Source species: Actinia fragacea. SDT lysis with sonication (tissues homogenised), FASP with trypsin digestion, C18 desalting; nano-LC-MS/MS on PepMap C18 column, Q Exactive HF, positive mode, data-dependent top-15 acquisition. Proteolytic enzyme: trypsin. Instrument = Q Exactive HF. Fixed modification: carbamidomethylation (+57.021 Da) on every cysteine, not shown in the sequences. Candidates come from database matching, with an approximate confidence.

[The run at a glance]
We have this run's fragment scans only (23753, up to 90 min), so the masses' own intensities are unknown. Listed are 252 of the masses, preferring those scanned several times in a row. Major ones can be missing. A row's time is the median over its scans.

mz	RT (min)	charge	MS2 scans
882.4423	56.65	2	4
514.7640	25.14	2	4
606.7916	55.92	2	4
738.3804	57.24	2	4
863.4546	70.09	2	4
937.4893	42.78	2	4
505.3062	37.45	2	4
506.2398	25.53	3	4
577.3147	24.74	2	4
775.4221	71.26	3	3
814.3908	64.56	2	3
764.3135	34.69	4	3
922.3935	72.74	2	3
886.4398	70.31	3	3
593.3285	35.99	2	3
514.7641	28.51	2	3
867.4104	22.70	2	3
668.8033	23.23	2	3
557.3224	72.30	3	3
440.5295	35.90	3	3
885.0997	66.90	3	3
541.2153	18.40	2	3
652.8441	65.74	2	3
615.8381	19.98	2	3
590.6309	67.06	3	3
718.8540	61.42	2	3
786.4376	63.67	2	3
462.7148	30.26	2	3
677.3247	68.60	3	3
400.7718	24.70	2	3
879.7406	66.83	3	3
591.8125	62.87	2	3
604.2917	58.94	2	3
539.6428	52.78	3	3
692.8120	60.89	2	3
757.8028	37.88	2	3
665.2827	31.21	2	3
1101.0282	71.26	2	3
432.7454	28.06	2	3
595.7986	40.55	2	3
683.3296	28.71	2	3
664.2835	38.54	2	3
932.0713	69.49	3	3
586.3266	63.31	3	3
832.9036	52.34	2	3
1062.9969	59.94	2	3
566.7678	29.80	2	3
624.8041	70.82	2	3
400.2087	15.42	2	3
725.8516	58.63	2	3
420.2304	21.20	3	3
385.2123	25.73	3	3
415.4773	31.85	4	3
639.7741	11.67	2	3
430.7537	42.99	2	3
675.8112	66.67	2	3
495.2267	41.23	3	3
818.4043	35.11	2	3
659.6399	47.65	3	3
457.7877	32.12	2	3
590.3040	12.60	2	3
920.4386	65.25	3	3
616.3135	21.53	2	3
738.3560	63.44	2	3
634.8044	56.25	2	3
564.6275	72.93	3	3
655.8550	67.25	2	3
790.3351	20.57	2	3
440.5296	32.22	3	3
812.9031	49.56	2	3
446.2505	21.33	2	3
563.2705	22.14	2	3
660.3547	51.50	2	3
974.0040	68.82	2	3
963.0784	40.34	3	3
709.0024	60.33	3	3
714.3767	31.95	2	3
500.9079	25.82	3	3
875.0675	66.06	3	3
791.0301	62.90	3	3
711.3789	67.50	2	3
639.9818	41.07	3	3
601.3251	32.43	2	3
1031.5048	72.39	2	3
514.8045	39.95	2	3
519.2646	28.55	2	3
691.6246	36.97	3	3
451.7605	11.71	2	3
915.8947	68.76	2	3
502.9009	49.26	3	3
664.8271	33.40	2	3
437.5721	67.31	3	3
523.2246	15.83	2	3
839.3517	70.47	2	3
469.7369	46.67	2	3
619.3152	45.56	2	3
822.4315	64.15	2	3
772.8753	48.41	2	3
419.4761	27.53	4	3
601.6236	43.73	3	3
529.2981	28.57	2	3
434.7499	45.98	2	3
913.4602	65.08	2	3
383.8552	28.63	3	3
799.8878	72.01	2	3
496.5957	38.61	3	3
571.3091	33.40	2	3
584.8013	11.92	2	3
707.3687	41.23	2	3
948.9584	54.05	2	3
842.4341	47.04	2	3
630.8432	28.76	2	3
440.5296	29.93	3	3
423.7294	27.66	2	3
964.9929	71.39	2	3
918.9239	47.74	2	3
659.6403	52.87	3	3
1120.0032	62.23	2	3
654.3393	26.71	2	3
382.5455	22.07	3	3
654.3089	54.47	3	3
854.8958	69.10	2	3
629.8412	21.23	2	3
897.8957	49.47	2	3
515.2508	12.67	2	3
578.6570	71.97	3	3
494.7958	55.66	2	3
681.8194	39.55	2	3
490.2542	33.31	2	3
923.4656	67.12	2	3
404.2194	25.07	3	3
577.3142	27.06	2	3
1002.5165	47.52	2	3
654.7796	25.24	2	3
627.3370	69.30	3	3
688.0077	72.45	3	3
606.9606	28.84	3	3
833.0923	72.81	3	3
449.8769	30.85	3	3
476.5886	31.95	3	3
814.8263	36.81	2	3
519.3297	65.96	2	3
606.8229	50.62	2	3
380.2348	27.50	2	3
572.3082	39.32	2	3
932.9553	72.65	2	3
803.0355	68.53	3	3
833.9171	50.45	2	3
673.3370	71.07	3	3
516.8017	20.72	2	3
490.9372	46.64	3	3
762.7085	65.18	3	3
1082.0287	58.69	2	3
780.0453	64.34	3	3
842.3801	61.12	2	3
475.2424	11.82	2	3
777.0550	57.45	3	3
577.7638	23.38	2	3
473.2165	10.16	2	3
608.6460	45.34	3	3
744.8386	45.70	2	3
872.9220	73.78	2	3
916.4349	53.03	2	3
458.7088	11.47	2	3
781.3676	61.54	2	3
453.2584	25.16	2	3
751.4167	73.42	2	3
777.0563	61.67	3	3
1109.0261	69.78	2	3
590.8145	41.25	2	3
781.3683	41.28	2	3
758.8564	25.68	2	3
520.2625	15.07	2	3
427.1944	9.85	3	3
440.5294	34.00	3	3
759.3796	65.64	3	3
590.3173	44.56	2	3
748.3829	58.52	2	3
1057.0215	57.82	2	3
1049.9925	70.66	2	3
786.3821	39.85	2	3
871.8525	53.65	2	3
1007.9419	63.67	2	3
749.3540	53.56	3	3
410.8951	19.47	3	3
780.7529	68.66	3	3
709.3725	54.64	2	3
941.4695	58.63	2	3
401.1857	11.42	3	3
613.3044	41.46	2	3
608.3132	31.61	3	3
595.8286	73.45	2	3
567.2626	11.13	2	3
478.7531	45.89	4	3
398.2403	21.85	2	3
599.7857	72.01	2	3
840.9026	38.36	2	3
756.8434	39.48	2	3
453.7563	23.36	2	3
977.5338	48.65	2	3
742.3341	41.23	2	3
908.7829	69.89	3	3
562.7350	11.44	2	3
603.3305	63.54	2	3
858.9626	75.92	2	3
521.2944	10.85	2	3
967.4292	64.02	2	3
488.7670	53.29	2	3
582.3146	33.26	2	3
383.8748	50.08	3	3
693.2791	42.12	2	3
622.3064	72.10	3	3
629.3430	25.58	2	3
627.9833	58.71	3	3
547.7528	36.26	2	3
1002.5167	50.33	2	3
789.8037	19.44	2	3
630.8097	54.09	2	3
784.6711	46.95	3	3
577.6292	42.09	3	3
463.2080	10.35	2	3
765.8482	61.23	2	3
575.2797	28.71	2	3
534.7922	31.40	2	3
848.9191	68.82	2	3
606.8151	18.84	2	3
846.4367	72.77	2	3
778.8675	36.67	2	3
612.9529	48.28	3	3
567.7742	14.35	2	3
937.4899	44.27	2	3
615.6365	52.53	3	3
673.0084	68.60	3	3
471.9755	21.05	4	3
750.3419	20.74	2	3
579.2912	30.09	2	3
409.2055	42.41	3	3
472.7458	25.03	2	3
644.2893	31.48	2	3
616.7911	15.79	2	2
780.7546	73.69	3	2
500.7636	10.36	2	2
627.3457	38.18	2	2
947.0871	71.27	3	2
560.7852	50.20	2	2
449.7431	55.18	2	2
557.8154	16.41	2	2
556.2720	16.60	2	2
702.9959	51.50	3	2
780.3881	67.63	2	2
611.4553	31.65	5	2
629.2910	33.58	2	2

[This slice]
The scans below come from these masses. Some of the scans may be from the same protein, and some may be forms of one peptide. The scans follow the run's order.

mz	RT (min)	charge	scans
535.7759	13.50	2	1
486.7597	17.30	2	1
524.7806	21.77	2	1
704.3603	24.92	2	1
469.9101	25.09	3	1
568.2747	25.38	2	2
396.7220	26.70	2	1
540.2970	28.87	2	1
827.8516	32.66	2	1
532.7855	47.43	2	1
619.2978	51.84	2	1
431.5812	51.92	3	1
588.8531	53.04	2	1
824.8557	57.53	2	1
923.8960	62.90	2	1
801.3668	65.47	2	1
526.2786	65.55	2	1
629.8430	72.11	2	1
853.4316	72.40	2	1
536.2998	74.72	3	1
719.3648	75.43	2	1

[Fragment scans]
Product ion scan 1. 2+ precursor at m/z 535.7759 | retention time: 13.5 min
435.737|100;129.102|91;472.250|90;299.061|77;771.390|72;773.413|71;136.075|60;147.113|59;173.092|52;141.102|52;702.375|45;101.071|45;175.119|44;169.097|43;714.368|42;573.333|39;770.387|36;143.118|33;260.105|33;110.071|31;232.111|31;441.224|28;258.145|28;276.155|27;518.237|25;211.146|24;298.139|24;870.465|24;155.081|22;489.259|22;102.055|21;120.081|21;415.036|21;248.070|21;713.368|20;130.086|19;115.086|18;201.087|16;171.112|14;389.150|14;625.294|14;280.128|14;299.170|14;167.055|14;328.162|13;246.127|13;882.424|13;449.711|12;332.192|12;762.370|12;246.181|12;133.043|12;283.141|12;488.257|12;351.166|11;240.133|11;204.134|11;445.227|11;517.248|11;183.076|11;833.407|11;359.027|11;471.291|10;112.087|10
Hits:
- EAPAEGAQAVK, probability 0.99
Protein: RNA helicase (LOC116303995, A0A6P8IRB1, Actinia tenebrosa)
Peak assignments:
mz,ion
101.071,imm Q
102.055,a1
129.102,y1-H2O
130.086,y1-NH3
147.113,y1
173.092,a2
183.076,b2-H2O
201.087,b2
240.133,int. APA
246.181,y2
280.128,b3-H2O
298.139,b3
299.170,int. QAV
328.162,int. GAQA
351.166,b4-H2O
435.737,y9++
573.333,y6
702.375,y7
773.413,y8
870.465,y9

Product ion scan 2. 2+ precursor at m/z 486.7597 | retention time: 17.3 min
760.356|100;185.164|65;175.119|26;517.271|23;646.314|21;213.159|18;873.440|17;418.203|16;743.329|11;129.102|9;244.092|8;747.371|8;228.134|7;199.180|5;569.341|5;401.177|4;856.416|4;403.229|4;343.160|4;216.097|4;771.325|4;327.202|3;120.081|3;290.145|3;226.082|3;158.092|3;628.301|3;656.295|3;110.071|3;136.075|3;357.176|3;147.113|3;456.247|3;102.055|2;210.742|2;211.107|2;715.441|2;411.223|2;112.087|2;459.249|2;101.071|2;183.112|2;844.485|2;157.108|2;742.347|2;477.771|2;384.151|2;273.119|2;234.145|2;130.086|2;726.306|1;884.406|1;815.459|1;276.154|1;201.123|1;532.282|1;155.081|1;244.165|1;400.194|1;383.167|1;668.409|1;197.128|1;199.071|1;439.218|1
Hits:
- VLNEVQDR, probability 0.99
Protein: RNA helicase (LOC116303995, A0A6P8IRB1, Actinia tenebrosa)
Peak assignments:
mz,ion
101.071,imm Q
102.055,imm E
112.087,imm R-NH3
157.108,y1-H2O
158.092,y1-NH3
175.119,y1
185.164,a2
213.159,b2
216.097,int. NE-CO
226.082,int. NE-H2O
228.134,int. LN
244.092,int. NE
273.119,y2-NH3
290.145,y2
327.202,b3
343.160,int. NEV
357.176,int. LNE
400.194,y3-H2O
401.177,y3-NH3
418.203,y3
439.218,b4-NH3
456.247,b4
517.271,y4
628.301,y5-H2O
646.314,y5
742.347,y6-H2O
743.329,y6-NH3
760.356,y6
856.416,y7-NH3
873.440,y7

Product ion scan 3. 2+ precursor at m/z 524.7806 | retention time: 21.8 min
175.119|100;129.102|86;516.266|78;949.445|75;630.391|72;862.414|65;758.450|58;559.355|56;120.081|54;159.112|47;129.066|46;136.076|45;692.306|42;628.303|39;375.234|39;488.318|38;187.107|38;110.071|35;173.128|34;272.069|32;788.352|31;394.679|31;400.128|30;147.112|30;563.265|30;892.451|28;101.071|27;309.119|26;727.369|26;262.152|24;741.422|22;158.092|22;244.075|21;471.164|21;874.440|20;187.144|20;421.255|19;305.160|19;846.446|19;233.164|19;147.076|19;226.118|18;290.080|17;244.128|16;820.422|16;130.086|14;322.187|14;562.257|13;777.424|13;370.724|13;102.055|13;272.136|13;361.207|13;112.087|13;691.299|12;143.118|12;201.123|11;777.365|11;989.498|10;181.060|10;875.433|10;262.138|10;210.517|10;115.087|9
Hits:
- RDVQEVFR, probability 0.99
Protein: RNA helicase (LOC116303995, A0A6P8IRB1, Actinia tenebrosa)
Peak assignments:
mz,ion
101.071,imm Q
102.055,imm E
112.087,imm R-NH3
120.081,imm F
158.092,y1-NH3
175.119,y1
272.136,b2
305.160,y2-NH3
322.187,y2
421.255,y3
516.266,prec-NH3++
628.303,b5
727.369,b6
777.424,y6
846.446,a7
874.440,b7
875.433,y7-NH3
892.451,y7
Likely also present: ECQAALTVR/2 at m/z 524.27, with b2 290.080, y3 375.234, y4 488.318, y5 559.355, y6 630.391, y7 758.450

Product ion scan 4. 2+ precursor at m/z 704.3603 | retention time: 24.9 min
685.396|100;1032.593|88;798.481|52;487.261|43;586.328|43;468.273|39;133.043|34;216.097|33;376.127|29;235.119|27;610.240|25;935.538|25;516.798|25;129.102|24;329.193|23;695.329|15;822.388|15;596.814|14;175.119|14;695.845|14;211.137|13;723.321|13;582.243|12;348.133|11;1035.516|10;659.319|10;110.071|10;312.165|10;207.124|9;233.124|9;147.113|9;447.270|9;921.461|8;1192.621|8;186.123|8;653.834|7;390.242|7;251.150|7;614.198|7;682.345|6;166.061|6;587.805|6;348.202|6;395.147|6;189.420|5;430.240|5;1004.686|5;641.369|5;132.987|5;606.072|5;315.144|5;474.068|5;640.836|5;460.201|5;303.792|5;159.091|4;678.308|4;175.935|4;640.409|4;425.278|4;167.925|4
Hits:
- TNCPHIVVGTPGR, probability 0.99
Protein: RNA helicase (LOC116303995, A0A6P8IRB1, Actinia tenebrosa)
Peak assignments:
mz,ion
110.071,imm H
133.043,imm C(cam)
175.119,y1
207.124,int. PH-CO
216.097,b2
235.119,int. PH
251.150,int. HI
312.165,y3-NH3
329.193,y3
348.133,a3
348.202,int. PHI
376.127,b3
395.147,int. CPH
430.240,y4
447.270,int. PHIV
468.273,y9++
487.261,y5
516.798,y10++
582.243,a5
586.328,y6
587.805,y11-H2O++
596.814,y11++
610.240,b5
653.834,y12++
685.396,y7
695.329,a6
695.845,prec-NH3++
723.321,b6
798.481,y8
822.388,b7
921.461,b8
935.538,y9
1032.593,y10
1192.621,y11

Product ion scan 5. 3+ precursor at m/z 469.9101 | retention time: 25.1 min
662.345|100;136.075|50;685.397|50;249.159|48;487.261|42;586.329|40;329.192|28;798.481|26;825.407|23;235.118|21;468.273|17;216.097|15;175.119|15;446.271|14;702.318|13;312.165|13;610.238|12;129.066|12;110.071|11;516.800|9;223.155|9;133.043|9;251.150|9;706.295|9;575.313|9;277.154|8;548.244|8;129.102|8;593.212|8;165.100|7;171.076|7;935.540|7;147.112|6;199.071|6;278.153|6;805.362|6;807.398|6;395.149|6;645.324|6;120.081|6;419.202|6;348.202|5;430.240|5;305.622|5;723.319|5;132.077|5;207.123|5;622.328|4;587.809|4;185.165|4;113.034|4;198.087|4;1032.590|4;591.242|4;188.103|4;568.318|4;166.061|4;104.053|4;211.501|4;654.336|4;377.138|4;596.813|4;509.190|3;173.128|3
Same neutral mass as scan 4, at another charge and at about the same time. The peaks in common include scan 4's y6, y7, y8, y9, y9++, y10, y10++ and y11++.
Hits:
- TNCPHIVVGTPGR, probability 0.99
Protein: RNA helicase (LOC116303995, A0A6P8IRB1, Actinia tenebrosa)
Peak assignments:
mz,ion
110.071,imm H
133.043,imm C(cam)
165.100,y3++
175.119,y1
188.103,a2
198.087,b2-H2O
199.071,b2-NH3
207.123,int. PH-CO
216.097,b2
223.155,int. HI-CO
235.118,int. PH
251.150,int. HI
305.622,b5++
312.165,y3-NH3
329.192,y3
348.202,int. PHI
395.149,int. CPH
430.240,y4
468.273,y9++
487.261,y5
509.190,int. NCPH
516.800,y10++
568.318,y6-H2O
586.329,y6
587.809,y11-H2O++
593.212,b5-NH3
596.813,y11++
610.238,b5
645.324,y12-NH3++
685.397,y7
706.295,b6-NH3
723.319,b6
798.481,y8
805.362,b7-NH3
935.540,y9
1032.590,y10
Likely also present: LYSESLAR/2 at m/z 469.75, with b2 277.154, y4 446.271, y5 575.313, y6 662.345, y7 825.407

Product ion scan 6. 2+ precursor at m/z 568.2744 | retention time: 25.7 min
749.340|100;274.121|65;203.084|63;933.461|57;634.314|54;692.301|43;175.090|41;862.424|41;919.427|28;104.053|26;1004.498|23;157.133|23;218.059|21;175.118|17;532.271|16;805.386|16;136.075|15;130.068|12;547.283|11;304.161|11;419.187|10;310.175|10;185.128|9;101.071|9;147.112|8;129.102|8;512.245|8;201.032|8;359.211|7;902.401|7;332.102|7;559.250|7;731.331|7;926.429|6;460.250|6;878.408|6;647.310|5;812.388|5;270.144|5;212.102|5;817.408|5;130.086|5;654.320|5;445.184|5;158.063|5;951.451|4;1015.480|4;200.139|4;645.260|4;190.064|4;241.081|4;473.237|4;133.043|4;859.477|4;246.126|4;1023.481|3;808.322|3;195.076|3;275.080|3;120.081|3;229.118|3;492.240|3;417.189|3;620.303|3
Hits:
- MAAIDSSGVER, probability 0.99
Protein: Proteasome subunit beta (LOC116299225, A0A6P8I584, Actinia tenebrosa)
Peak assignments:
mz,ion
104.053,imm M
157.133,int. AI-CO
175.090,a2
175.118,y1
185.128,int. AI
203.084,b2
229.118,int. ID
246.126,a3
274.121,b3
304.161,y2
460.250,y4
547.283,y5
634.314,y6
731.331,y7-H2O
749.340,y7
862.424,y8
933.461,y9
1004.498,y10
Likely also present: GCNLCIDRE/2 at m/z 568.75, with b2 218.059, b3 332.102, y3 419.187, b4 445.184, y4 532.271, y5 692.301, y6 805.386, y7 919.427

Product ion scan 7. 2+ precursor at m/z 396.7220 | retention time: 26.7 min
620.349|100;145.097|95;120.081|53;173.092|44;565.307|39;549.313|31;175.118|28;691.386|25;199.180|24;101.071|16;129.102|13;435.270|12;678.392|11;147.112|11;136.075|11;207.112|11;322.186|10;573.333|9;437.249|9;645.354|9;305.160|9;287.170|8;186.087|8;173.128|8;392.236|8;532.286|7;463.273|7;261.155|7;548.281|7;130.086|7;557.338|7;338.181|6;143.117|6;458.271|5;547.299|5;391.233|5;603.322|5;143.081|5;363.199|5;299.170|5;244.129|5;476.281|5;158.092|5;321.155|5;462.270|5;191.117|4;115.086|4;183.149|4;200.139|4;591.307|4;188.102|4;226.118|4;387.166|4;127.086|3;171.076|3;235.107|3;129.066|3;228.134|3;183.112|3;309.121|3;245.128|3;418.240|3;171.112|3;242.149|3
Hits:
- TAANLFR, probability 0.99
Protein: Proteasome subunit beta (LOC116299225, A0A6P8I584, Actinia tenebrosa)
Peak assignments:
mz,ion
115.086,int. AA-CO
120.081,imm F
143.081,int. AA
145.097,a2
158.092,y1-NH3
173.092,b2
175.118,y1
186.087,int. AN
200.139,int. NL-CO
226.118,b3-H2O
228.134,int. NL
244.129,b3
299.170,int. ANL
305.160,y2-NH3
322.186,y2
418.240,y3-NH3
435.270,y3
532.286,y4-NH3
549.313,y4
603.322,y5-NH3
620.349,y5
691.386,y6

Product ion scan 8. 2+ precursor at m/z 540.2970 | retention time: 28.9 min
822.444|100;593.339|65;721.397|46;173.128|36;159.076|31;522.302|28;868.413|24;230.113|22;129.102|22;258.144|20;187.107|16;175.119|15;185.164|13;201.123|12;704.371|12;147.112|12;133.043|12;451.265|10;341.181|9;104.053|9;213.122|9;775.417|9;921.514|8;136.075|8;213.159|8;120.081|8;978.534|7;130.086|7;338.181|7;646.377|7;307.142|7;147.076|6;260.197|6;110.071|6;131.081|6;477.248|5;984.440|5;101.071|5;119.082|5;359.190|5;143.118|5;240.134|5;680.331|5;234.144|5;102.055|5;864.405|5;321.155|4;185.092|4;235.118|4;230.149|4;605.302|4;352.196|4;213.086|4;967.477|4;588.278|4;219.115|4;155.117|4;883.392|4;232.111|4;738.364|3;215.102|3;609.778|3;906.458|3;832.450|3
Hits:
- TGVTQAALYR, probability 0.99
Protein: Peroxisomal multifunctional enzyme type 2 (LOC116294223, A0A6P8HYD9, Actinia tenebrosa)
Peak assignments:
mz,ion
101.071,imm Q
131.081,a2
136.075,imm Y
159.076,b2
173.128,int. VT-CO
175.119,y1
201.123,int. VT
230.113,int. TQ
230.149,a3
240.134,b3-H2O
258.144,b3
321.155,y2-NH3
338.181,y2
341.181,b4-H2O
359.190,b4
451.265,y3
522.302,y4
593.339,y5
704.371,y6-NH3
721.397,y6
822.444,y7
921.514,y8
978.534,y9

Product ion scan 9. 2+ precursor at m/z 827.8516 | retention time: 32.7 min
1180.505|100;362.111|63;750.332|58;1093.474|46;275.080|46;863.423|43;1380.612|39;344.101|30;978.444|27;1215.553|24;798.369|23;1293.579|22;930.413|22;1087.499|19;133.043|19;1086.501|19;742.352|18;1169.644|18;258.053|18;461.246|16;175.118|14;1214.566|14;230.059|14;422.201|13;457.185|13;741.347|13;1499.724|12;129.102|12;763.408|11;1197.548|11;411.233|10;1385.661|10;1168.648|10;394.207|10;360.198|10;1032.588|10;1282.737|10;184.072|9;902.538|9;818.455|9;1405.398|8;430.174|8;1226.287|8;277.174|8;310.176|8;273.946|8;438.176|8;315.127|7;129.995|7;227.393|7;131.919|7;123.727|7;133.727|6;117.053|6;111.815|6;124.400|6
Hits:
- CNSLSDDISSDTNAR, probability 0.99
Protein: Chondroitin proteoglycan 2-like isoform X1 (LOC116296439, A0A6P8I5Q4, Actinia tenebrosa)
Peak assignments:
mz,ion
133.043,a1
175.118,y1
258.053,b2-NH3
275.080,b2
344.101,b3-H2O
360.198,y3
362.111,b3
457.185,b4-H2O
461.246,y4
750.332,y7
863.423,y8
978.444,y9
1093.474,y10
1180.505,y11
1293.579,y12
1380.612,y13

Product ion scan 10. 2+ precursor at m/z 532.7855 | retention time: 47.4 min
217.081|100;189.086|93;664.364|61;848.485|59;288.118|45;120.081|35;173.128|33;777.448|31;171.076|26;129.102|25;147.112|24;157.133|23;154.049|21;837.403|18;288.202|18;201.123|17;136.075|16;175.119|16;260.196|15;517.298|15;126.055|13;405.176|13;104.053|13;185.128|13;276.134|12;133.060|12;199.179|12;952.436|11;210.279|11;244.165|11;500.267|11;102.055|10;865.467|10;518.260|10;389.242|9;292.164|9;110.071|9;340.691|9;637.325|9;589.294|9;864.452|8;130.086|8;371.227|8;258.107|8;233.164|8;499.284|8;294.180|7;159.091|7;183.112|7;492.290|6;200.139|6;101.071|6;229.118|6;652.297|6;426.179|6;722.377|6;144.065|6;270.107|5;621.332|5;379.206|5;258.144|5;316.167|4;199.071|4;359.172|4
Hits:
- SEALFQELK, probability 0.99
Protein: Peroxisomal multifunctional enzyme type 2 (LOC116294223, A0A6P8HYD9, Actinia tenebrosa)
Peak assignments:
mz,ion
101.071,imm Q
102.055,imm E
120.081,imm F
129.102,y1-H2O
130.086,y1-NH3
147.112,y1
157.133,int. AL-CO
185.128,int. AL
189.086,a2
199.071,b2-H2O
217.081,b2
258.107,int. QE
260.196,y2
270.107,b3-H2O
276.134,int. FQ
288.118,b3
371.227,y3-H2O
389.242,y3
405.176,int. FQE
499.284,y4-H2O
500.267,y4-NH3
517.298,y4
518.260,int. LFQE
664.364,y5
777.448,y6
848.485,y7
Likely also present: LDDTELFGR/2 at m/z 533.26, with y1 175.119, b2 229.118, y3 379.206, y4 492.290, y5 621.332, y6 722.377, y7 837.403, y8 952.436

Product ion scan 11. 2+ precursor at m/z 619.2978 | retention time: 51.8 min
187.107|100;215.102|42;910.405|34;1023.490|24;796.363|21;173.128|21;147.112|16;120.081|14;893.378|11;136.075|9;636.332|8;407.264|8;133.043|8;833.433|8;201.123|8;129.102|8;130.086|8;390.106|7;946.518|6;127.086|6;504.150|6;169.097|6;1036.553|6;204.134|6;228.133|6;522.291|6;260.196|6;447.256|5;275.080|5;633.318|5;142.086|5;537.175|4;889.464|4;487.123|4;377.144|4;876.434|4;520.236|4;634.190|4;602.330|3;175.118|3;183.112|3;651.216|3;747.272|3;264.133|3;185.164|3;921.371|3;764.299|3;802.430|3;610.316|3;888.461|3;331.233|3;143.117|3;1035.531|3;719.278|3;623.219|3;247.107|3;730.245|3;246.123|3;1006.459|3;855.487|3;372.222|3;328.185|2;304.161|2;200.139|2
Hits:
- DVLNCNDFIK, probability 0.99
Protein: Chondroitin proteoglycan 2-like isoform X1 (LOC116296439, A0A6P8I5Q4, Actinia tenebrosa)
Peak assignments:
mz,ion
120.081,imm F
129.102,y1-H2O
130.086,y1-NH3
133.043,imm C(cam)
147.112,y1
187.107,a2
200.139,int. LN-CO
215.102,b2
228.133,int. LN
260.196,y2
275.080,int. NC
328.185,b3
377.144,int. NDF
390.106,int. CND
407.264,y3
504.150,int. NCND
522.291,y4
537.175,int. CNDF
636.332,y5
796.363,y6
893.378,y7-NH3
910.405,y7
1006.459,y8-NH3
1023.490,y8

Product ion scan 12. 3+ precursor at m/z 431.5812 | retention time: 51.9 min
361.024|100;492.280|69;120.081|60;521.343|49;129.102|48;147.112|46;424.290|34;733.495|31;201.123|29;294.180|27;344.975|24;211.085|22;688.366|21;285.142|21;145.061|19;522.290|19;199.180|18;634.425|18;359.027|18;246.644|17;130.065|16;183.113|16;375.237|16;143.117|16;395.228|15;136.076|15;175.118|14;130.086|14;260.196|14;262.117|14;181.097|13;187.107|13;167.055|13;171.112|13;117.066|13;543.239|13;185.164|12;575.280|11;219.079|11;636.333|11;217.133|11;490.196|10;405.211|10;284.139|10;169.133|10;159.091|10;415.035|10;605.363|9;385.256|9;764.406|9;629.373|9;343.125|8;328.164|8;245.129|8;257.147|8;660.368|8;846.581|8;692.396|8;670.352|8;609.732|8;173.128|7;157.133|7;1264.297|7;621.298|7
Hits:
- IKDMSIIPTFK, probability 0.99
Protein: D-amino-acid oxidase-like (LOC116308633, A0A6P8JBA3, Actinia tenebrosa)
Peak assignments:
mz,ion
120.081,imm F
129.102,y1-H2O
130.086,y1-NH3
147.112,y1
246.644,y4++
294.180,y2
395.228,y3
492.280,y4
575.280,b5
605.363,y5
660.368,a6
670.352,b6-H2O
688.366,b6

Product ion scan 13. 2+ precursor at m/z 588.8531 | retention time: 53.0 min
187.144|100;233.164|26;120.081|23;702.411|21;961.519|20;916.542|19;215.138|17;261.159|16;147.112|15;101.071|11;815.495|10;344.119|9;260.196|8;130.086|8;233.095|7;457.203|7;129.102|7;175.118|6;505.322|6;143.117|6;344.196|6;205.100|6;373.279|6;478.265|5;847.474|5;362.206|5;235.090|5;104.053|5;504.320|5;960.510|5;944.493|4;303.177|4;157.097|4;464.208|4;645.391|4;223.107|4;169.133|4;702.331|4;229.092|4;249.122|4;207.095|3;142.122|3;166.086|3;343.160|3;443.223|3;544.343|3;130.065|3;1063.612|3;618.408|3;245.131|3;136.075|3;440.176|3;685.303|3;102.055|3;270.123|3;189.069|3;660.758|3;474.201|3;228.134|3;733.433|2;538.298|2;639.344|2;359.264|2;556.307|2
Hits:
- IFTLGTGQVIK, probability 0.99
Protein: peptidylprolyl isomerase (LOC116288405, A0A6P8HEJ7, Actinia tenebrosa)
Peak assignments:
mz,ion
101.071,imm Q
120.081,imm F
129.102,y1-H2O
130.086,y1-NH3
147.112,y1
233.164,a2
260.196,y2
261.159,b2
344.196,b3-H2O
359.264,y3
362.206,b3
544.343,y5
645.391,y6
702.411,y7
815.495,y8
916.542,y9
1063.612,y10

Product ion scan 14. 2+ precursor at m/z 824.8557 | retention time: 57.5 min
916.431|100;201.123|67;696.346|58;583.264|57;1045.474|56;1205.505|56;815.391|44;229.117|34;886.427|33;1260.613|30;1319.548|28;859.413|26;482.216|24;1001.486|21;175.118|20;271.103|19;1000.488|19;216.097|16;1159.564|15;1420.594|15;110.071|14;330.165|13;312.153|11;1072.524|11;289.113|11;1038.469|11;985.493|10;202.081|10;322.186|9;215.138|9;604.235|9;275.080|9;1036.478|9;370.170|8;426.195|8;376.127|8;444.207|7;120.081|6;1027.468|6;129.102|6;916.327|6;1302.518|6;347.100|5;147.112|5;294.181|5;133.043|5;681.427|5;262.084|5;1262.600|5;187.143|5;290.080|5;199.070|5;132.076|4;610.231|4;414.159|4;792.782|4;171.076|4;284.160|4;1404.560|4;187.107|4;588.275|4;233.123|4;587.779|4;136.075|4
Hits:
- DITNCEGYITCFR, probability 0.99
Protein: Chondroitin proteoglycan 2-like isoform X1 (LOC116296439, A0A6P8I5Q4, Actinia tenebrosa)
Peak assignments:
mz,ion
120.081,imm F
133.043,imm C(cam)
136.075,imm Y
175.118,y1
187.143,int. IT-CO
201.123,a2
215.138,int. IT
216.097,int. TN
229.117,b2
262.084,int. TC
275.080,int. NC
290.080,int. CE
312.153,b3-H2O
322.186,y2
330.165,b3
347.100,int. CEG
376.127,int. TNC
426.195,b4-H2O
444.207,b4
482.216,y3
583.264,y4
604.235,b5
696.346,y5
859.413,y6
916.431,y7
1027.468,y8-H2O
1045.474,y8
1205.505,y9
1302.518,y10-NH3
1319.548,y10
1420.594,y11

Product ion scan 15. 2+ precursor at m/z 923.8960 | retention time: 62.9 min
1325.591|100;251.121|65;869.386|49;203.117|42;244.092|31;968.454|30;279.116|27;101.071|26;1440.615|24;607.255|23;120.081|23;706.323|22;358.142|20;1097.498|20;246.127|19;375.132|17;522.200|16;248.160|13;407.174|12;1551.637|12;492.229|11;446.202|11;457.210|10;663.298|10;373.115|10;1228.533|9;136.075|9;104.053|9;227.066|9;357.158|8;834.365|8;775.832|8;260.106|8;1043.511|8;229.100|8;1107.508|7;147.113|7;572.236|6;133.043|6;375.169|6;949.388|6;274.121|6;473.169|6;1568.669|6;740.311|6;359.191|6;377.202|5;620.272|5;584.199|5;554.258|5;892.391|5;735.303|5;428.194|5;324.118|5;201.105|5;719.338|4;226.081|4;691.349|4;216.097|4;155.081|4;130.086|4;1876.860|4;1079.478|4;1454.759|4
Hits:
- FMQDPMEVYVDDETK, probability 0.99
Protein: RNA helicase (LOC116303995, A0A6P8IRB1, Actinia tenebrosa)
Peak assignments:
mz,ion
101.071,imm Q
104.053,imm M
120.081,imm F
130.086,y1-NH3
136.075,imm Y
147.113,y1
201.105,int. PM-CO
216.097,int. QD-CO
229.100,int. PM
244.092,int. QD
248.160,y2
251.121,a2
260.106,int. MQ
279.116,b2
358.142,int. PME
359.191,y3-H2O
375.132,int. MQD
377.202,y3
407.174,b3
457.210,int. PMEV
473.169,int. DPME
492.229,y4
522.200,b4
607.255,y5
620.272,int. PMEVY
663.298,y11++
706.323,y6
719.338,int. PMEVYV
775.832,y13-H2O++
869.386,y7
968.454,y8
1079.478,y9-H2O
1097.498,y9
1228.533,y10
1325.591,y11
1440.615,y12
1551.637,y13-NH3
1568.669,y13

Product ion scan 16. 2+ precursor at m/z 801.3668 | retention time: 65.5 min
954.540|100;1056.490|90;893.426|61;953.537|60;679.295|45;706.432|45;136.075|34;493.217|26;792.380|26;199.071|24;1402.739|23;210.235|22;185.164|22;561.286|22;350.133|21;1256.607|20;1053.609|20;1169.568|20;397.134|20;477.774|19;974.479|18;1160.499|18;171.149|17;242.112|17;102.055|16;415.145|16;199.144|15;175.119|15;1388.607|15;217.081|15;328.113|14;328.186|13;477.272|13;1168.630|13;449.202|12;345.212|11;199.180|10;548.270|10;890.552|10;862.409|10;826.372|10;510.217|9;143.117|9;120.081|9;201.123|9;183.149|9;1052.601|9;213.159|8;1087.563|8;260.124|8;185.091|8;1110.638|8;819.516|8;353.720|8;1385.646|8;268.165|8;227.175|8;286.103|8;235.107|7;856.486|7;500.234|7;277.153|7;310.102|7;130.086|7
Hits:
- ESESLYTLWCTGR, probability 0.99
Protein: PAT complex subunit CCDC47 (LOC116303154, A0A6P8INP2, Actinia tenebrosa)
Peak assignments:
mz,ion
102.055,a1
136.075,imm Y
175.119,y1
199.071,b2-H2O
217.081,b2
328.113,b3-H2O
415.145,b4-H2O
493.217,y4
679.295,y5
792.380,y6
893.426,y7
1056.490,y8
1169.568,y9
1256.607,y10
1385.646,y11
Likely also present: TTGIVM(ox)DSGDGVTHTVPIYEGYALPHAILR/4 at m/z 800.66, with b3 260.124, y6 706.432, y7 819.516, y8 890.552, y10 1110.638, y12 1402.739

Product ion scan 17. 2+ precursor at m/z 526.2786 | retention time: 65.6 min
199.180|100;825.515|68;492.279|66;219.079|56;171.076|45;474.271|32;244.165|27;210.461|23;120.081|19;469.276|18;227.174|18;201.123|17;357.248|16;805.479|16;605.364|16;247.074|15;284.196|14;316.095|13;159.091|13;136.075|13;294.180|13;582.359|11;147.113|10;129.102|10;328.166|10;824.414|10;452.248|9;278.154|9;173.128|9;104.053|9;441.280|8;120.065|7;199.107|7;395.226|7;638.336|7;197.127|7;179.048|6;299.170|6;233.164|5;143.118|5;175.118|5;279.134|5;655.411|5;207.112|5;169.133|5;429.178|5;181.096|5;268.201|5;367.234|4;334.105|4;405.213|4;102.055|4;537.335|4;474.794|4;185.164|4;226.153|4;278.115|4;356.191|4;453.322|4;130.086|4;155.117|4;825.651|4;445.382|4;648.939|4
Compared with scan 12, the neutral mass is about 241.18 Da lighter. The peaks in common include scan 12's y1, y2, y3, y4 and y5. Shifted by that mass: that scan's b5 to 334.105 (b3 here).
Hits:
- DMSIIPTFK, probability 0.99
Protein: D-amino-acid oxidase-like (LOC116308633, A0A6P8JBA3, Actinia tenebrosa)
Peak assignments:
mz,ion
104.053,imm M
120.081,imm F
129.102,y1-H2O
130.086,y1-NH3
147.113,y1
219.079,a2
247.074,b2
294.180,y2
316.095,b3-H2O
334.105,b3
395.226,y3
429.178,b4-H2O
474.271,y4-H2O
492.279,y4
605.364,y5
805.479,y7
Likely also present: LIGLQGILPK/2 at m/z 526.35, with b2 227.174, y2 244.165, b3 284.196, y3 357.248, b6 582.359, y6 655.411, y8 825.515

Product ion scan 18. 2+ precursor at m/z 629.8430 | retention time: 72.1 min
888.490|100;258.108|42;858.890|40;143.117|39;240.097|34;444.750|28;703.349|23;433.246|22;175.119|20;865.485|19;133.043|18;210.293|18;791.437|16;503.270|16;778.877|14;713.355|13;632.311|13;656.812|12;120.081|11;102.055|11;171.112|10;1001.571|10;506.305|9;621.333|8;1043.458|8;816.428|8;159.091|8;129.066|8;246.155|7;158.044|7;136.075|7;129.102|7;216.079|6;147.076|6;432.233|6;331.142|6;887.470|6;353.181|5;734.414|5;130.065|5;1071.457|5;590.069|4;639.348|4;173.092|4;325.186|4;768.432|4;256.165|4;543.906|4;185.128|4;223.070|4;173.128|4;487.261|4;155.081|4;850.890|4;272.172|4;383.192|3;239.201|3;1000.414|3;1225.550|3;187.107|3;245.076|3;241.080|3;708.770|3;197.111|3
Hits:
- EQLPGLDLFAR, probability 0.99
Protein: Uncharacterized protein LOC116299195 (LOC116299195, A0A6P8I6T8, Actinia tenebrosa)
Peak assignments:
mz,ion
102.055,a1
120.081,imm F
143.117,int. GL-CO
155.081,int. PG
171.112,int. GL
175.119,y1
240.097,b2-H2O
241.080,b2-NH3
246.155,y2
258.108,b2
353.181,b3-H2O
383.192,int. PGLD
444.750,y8++
506.305,y4
621.333,y5
734.414,y6
791.437,y7
888.490,y8
1001.571,y9

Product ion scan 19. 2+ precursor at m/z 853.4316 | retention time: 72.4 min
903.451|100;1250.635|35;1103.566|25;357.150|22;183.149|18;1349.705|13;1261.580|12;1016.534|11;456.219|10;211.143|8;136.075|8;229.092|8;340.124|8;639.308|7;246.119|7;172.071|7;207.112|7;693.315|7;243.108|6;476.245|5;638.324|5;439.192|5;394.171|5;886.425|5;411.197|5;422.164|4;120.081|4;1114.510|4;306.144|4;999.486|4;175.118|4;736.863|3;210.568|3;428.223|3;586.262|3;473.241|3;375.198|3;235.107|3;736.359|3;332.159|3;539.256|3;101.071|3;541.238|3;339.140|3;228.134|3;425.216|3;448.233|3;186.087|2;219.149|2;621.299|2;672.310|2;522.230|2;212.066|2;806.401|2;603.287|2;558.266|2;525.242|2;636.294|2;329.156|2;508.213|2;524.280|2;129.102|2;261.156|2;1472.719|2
Hits:
- NGGQVFSIPLGGMCIR, probability 0.99
Protein: Proteasome subunit beta (LOC116299225, A0A6P8I584, Actinia tenebrosa)
Peak assignments:
mz,ion
101.071,imm Q
120.081,imm F
172.071,b2
175.118,y1
183.149,int. IP-CO
186.087,int. GQ
207.112,int. FS-CO
211.143,int. IP
212.066,b3-NH3
228.134,int. QV
229.092,b3
235.107,int. FS
243.108,int. GGQ
329.156,a4
339.140,b4-H2O
340.124,b4-NH3
357.150,b4
428.223,a5
439.192,b5-NH3
448.233,y3
456.219,b5
586.262,b6-NH3
603.287,b6
636.294,y5
672.310,b7-H2O
693.315,y6
806.401,y7
886.425,y8-NH3
903.451,y8
1016.534,y9
1103.566,y10
1250.635,y11
1349.705,y12

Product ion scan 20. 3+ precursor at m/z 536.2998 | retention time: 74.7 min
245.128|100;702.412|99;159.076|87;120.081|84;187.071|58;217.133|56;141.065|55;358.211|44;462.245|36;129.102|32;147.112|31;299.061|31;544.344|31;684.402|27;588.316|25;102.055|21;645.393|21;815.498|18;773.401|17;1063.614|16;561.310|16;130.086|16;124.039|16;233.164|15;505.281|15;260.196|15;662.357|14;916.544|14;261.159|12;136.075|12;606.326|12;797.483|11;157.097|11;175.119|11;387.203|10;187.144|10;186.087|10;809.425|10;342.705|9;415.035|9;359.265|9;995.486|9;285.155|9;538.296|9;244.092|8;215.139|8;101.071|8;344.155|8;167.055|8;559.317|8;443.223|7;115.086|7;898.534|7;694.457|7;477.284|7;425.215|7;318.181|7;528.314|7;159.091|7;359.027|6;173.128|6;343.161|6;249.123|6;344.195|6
Relative to scan 13, this peptide measures about 430.19 Da heavier. The peaks in common include scan 13's y2, y3, y5, y6, y7, y8, y9 and y10.
Hits:
- GEPFIFTLGTGQVIK, probability 0.99
Protein: peptidylprolyl isomerase (LOC116288405, A0A6P8HEJ7, Actinia tenebrosa)
Peak assignments:
mz,ion
101.071,imm Q
102.055,imm E
120.081,imm F
129.102,y1-H2O
130.086,y1-NH3
147.112,y1
159.076,a2
186.087,int. GQ
187.071,b2
187.144,int. TL-CO
215.139,int. TL
217.133,int. PF-CO
233.164,int. FI-CO
245.128,int. PF
249.123,int. FT
260.196,y2
261.159,int. FI
285.155,int. GQV
342.705,y7-H2O++
344.155,int. GTGQ
358.211,int. PFI
359.265,y3
505.281,int. PFIF
544.344,y5
606.326,int. PFIFT
645.393,y6
684.402,y7-H2O
702.412,y7
797.483,y8-H2O
815.498,y8
898.534,y9-H2O
916.544,y9
1063.614,y10

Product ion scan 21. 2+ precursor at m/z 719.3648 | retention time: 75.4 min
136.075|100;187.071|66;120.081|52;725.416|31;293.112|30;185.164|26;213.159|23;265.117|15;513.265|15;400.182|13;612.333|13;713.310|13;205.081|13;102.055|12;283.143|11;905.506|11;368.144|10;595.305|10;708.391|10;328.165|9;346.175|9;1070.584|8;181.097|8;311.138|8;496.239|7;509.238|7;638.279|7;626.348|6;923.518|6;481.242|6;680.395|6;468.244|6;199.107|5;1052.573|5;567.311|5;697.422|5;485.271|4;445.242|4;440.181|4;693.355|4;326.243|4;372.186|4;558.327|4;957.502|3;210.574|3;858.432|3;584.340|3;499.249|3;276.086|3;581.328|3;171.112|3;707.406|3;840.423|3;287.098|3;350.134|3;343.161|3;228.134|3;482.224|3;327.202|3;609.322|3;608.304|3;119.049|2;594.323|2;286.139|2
Hits:
- VILGDNLPTFYEG, probability 0.99
Protein: Proteasome subunit beta (LOC116299225, A0A6P8I584, Actinia tenebrosa)
Peak assignments:
mz,ion
102.055,imm E
120.081,imm F
136.075,imm Y
171.112,int. LG
181.097,int. PT-H2O
185.164,a2
187.071,y2-H2O
199.107,int. PT
205.081,y2
213.159,b2
228.134,int. NL
265.117,int. YE-CO
283.143,int. FY-CO
286.139,int. LGD
287.098,int. GDN
293.112,int. YE
311.138,int. FY
326.243,b3
328.165,int. PTF-H2O
343.161,int. DNL
346.175,int. PTF
350.134,y3-H2O
368.144,y3
400.182,int. LGDN
440.181,int. FYE
509.238,int. PTFY
584.340,a6
594.323,b6-H2O
595.305,b6-NH3
612.333,b6
638.279,int. PTFYE
697.422,a7
707.406,b7-H2O
708.391,b7-NH3
713.310,y6
725.416,b7
905.506,b9-H2O
923.518,b9
1052.573,b10-H2O
1070.584,b10

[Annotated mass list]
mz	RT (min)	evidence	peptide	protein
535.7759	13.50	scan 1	EAPAEGAQAVK	RNA helicase (A0A6P8IRB1)
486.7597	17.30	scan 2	VLNEVQDR	RNA helicase (A0A6P8IRB1)
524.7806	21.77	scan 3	RDVQEVFR	RNA helicase (A0A6P8IRB1)
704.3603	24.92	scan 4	TNCPHIVVGTPGR	RNA helicase (A0A6P8IRB1)
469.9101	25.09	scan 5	TNCPHIVVGTPGR	RNA helicase (A0A6P8IRB1)
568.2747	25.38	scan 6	MAAIDSSGVER	Proteasome subunit beta (A0A6P8I584)
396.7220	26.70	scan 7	TAANLFR	Proteasome subunit beta (A0A6P8I584)
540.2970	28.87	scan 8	TGVTQAALYR	Peroxisomal multifunctional enzyme type 2 (A0A6P8HYD9)
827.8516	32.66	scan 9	CNSLSDDISSDTNAR	Chondroitin proteoglycan 2-like isoform X1 (A0A6P8I5Q4)
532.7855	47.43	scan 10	SEALFQELK	Peroxisomal multifunctional enzyme type 2 (A0A6P8HYD9)
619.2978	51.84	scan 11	DVLNCNDFIK	Chondroitin proteoglycan 2-like isoform X1 (A0A6P8I5Q4)
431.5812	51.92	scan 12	IKDMSIIPTFK	D-amino-acid oxidase-like (A0A6P8JBA3)
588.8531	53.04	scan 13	IFTLGTGQVIK	peptidylprolyl isomerase (A0A6P8HEJ7)
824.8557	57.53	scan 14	DITNCEGYITCFR	Chondroitin proteoglycan 2-like isoform X1 (A0A6P8I5Q4)
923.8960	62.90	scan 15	FMQDPMEVYVDDETK	RNA helicase (A0A6P8IRB1)
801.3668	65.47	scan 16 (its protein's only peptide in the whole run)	ESESLYTLWCTGR	PAT complex subunit CCDC47 (A0A6P8INP2) (rests on one peptide)
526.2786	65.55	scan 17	DMSIIPTFK	D-amino-acid oxidase-like (A0A6P8JBA3)
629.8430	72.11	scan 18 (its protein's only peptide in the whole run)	EQLPGLDLFAR	Uncharacterized protein LOC116299195 (A0A6P8I6T8) (rests on one peptide)
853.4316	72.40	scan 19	NGGQVFSIPLGGMCIR	Proteasome subunit beta (A0A6P8I584)
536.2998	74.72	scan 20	GEPFIFTLGTGQVIK	peptidylprolyl isomerase (A0A6P8HEJ7)
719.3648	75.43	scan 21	VILGDNLPTFYEG	Proteasome subunit beta (A0A6P8I584)

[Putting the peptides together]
- Scans 1, 2, 3, 4, 5 and 15: 5 peptides of RNA helicase (LOC116303995, A0A6P8IRB1, Actinia tenebrosa). These scans cover residues 20-30, 165-177, 211-218, 244-258 and 401-408 of its 430 residues.
- Scans 6, 7, 19 and 21: 4 peptides of Proteasome subunit beta (LOC116299225, A0A6P8I584, Actinia tenebrosa). These scans cover residues 106-112, 135-150, 204-214 and 216-228 of its 228 residues.
- Scans 8 and 10: 2 peptides of Peroxisomal multifunctional enzyme type 2 (LOC116294223, A0A6P8HYD9, Actinia tenebrosa). These scans cover residues 480-489 and 612-620 of its 724 residues.
- Scans 9, 11 and 14: 3 peptides of Chondroitin proteoglycan 2-like isoform X1 (LOC116296439, A0A6P8I5Q4, Actinia tenebrosa). These scans cover residues 340-354, 369-381 and 433-442 of its 476 residues.
- Scans 12 and 17: 2 peptides of D-amino-acid oxidase-like (LOC116308633, A0A6P8JBA3, Actinia tenebrosa). These scans cover residues 118-128 of its 379 residues.
- Scans 13 and 20: 2 peptides of peptidylprolyl isomerase (LOC116288405, A0A6P8HEJ7, Actinia tenebrosa). These scans cover residues 73-87 of its 144 residues.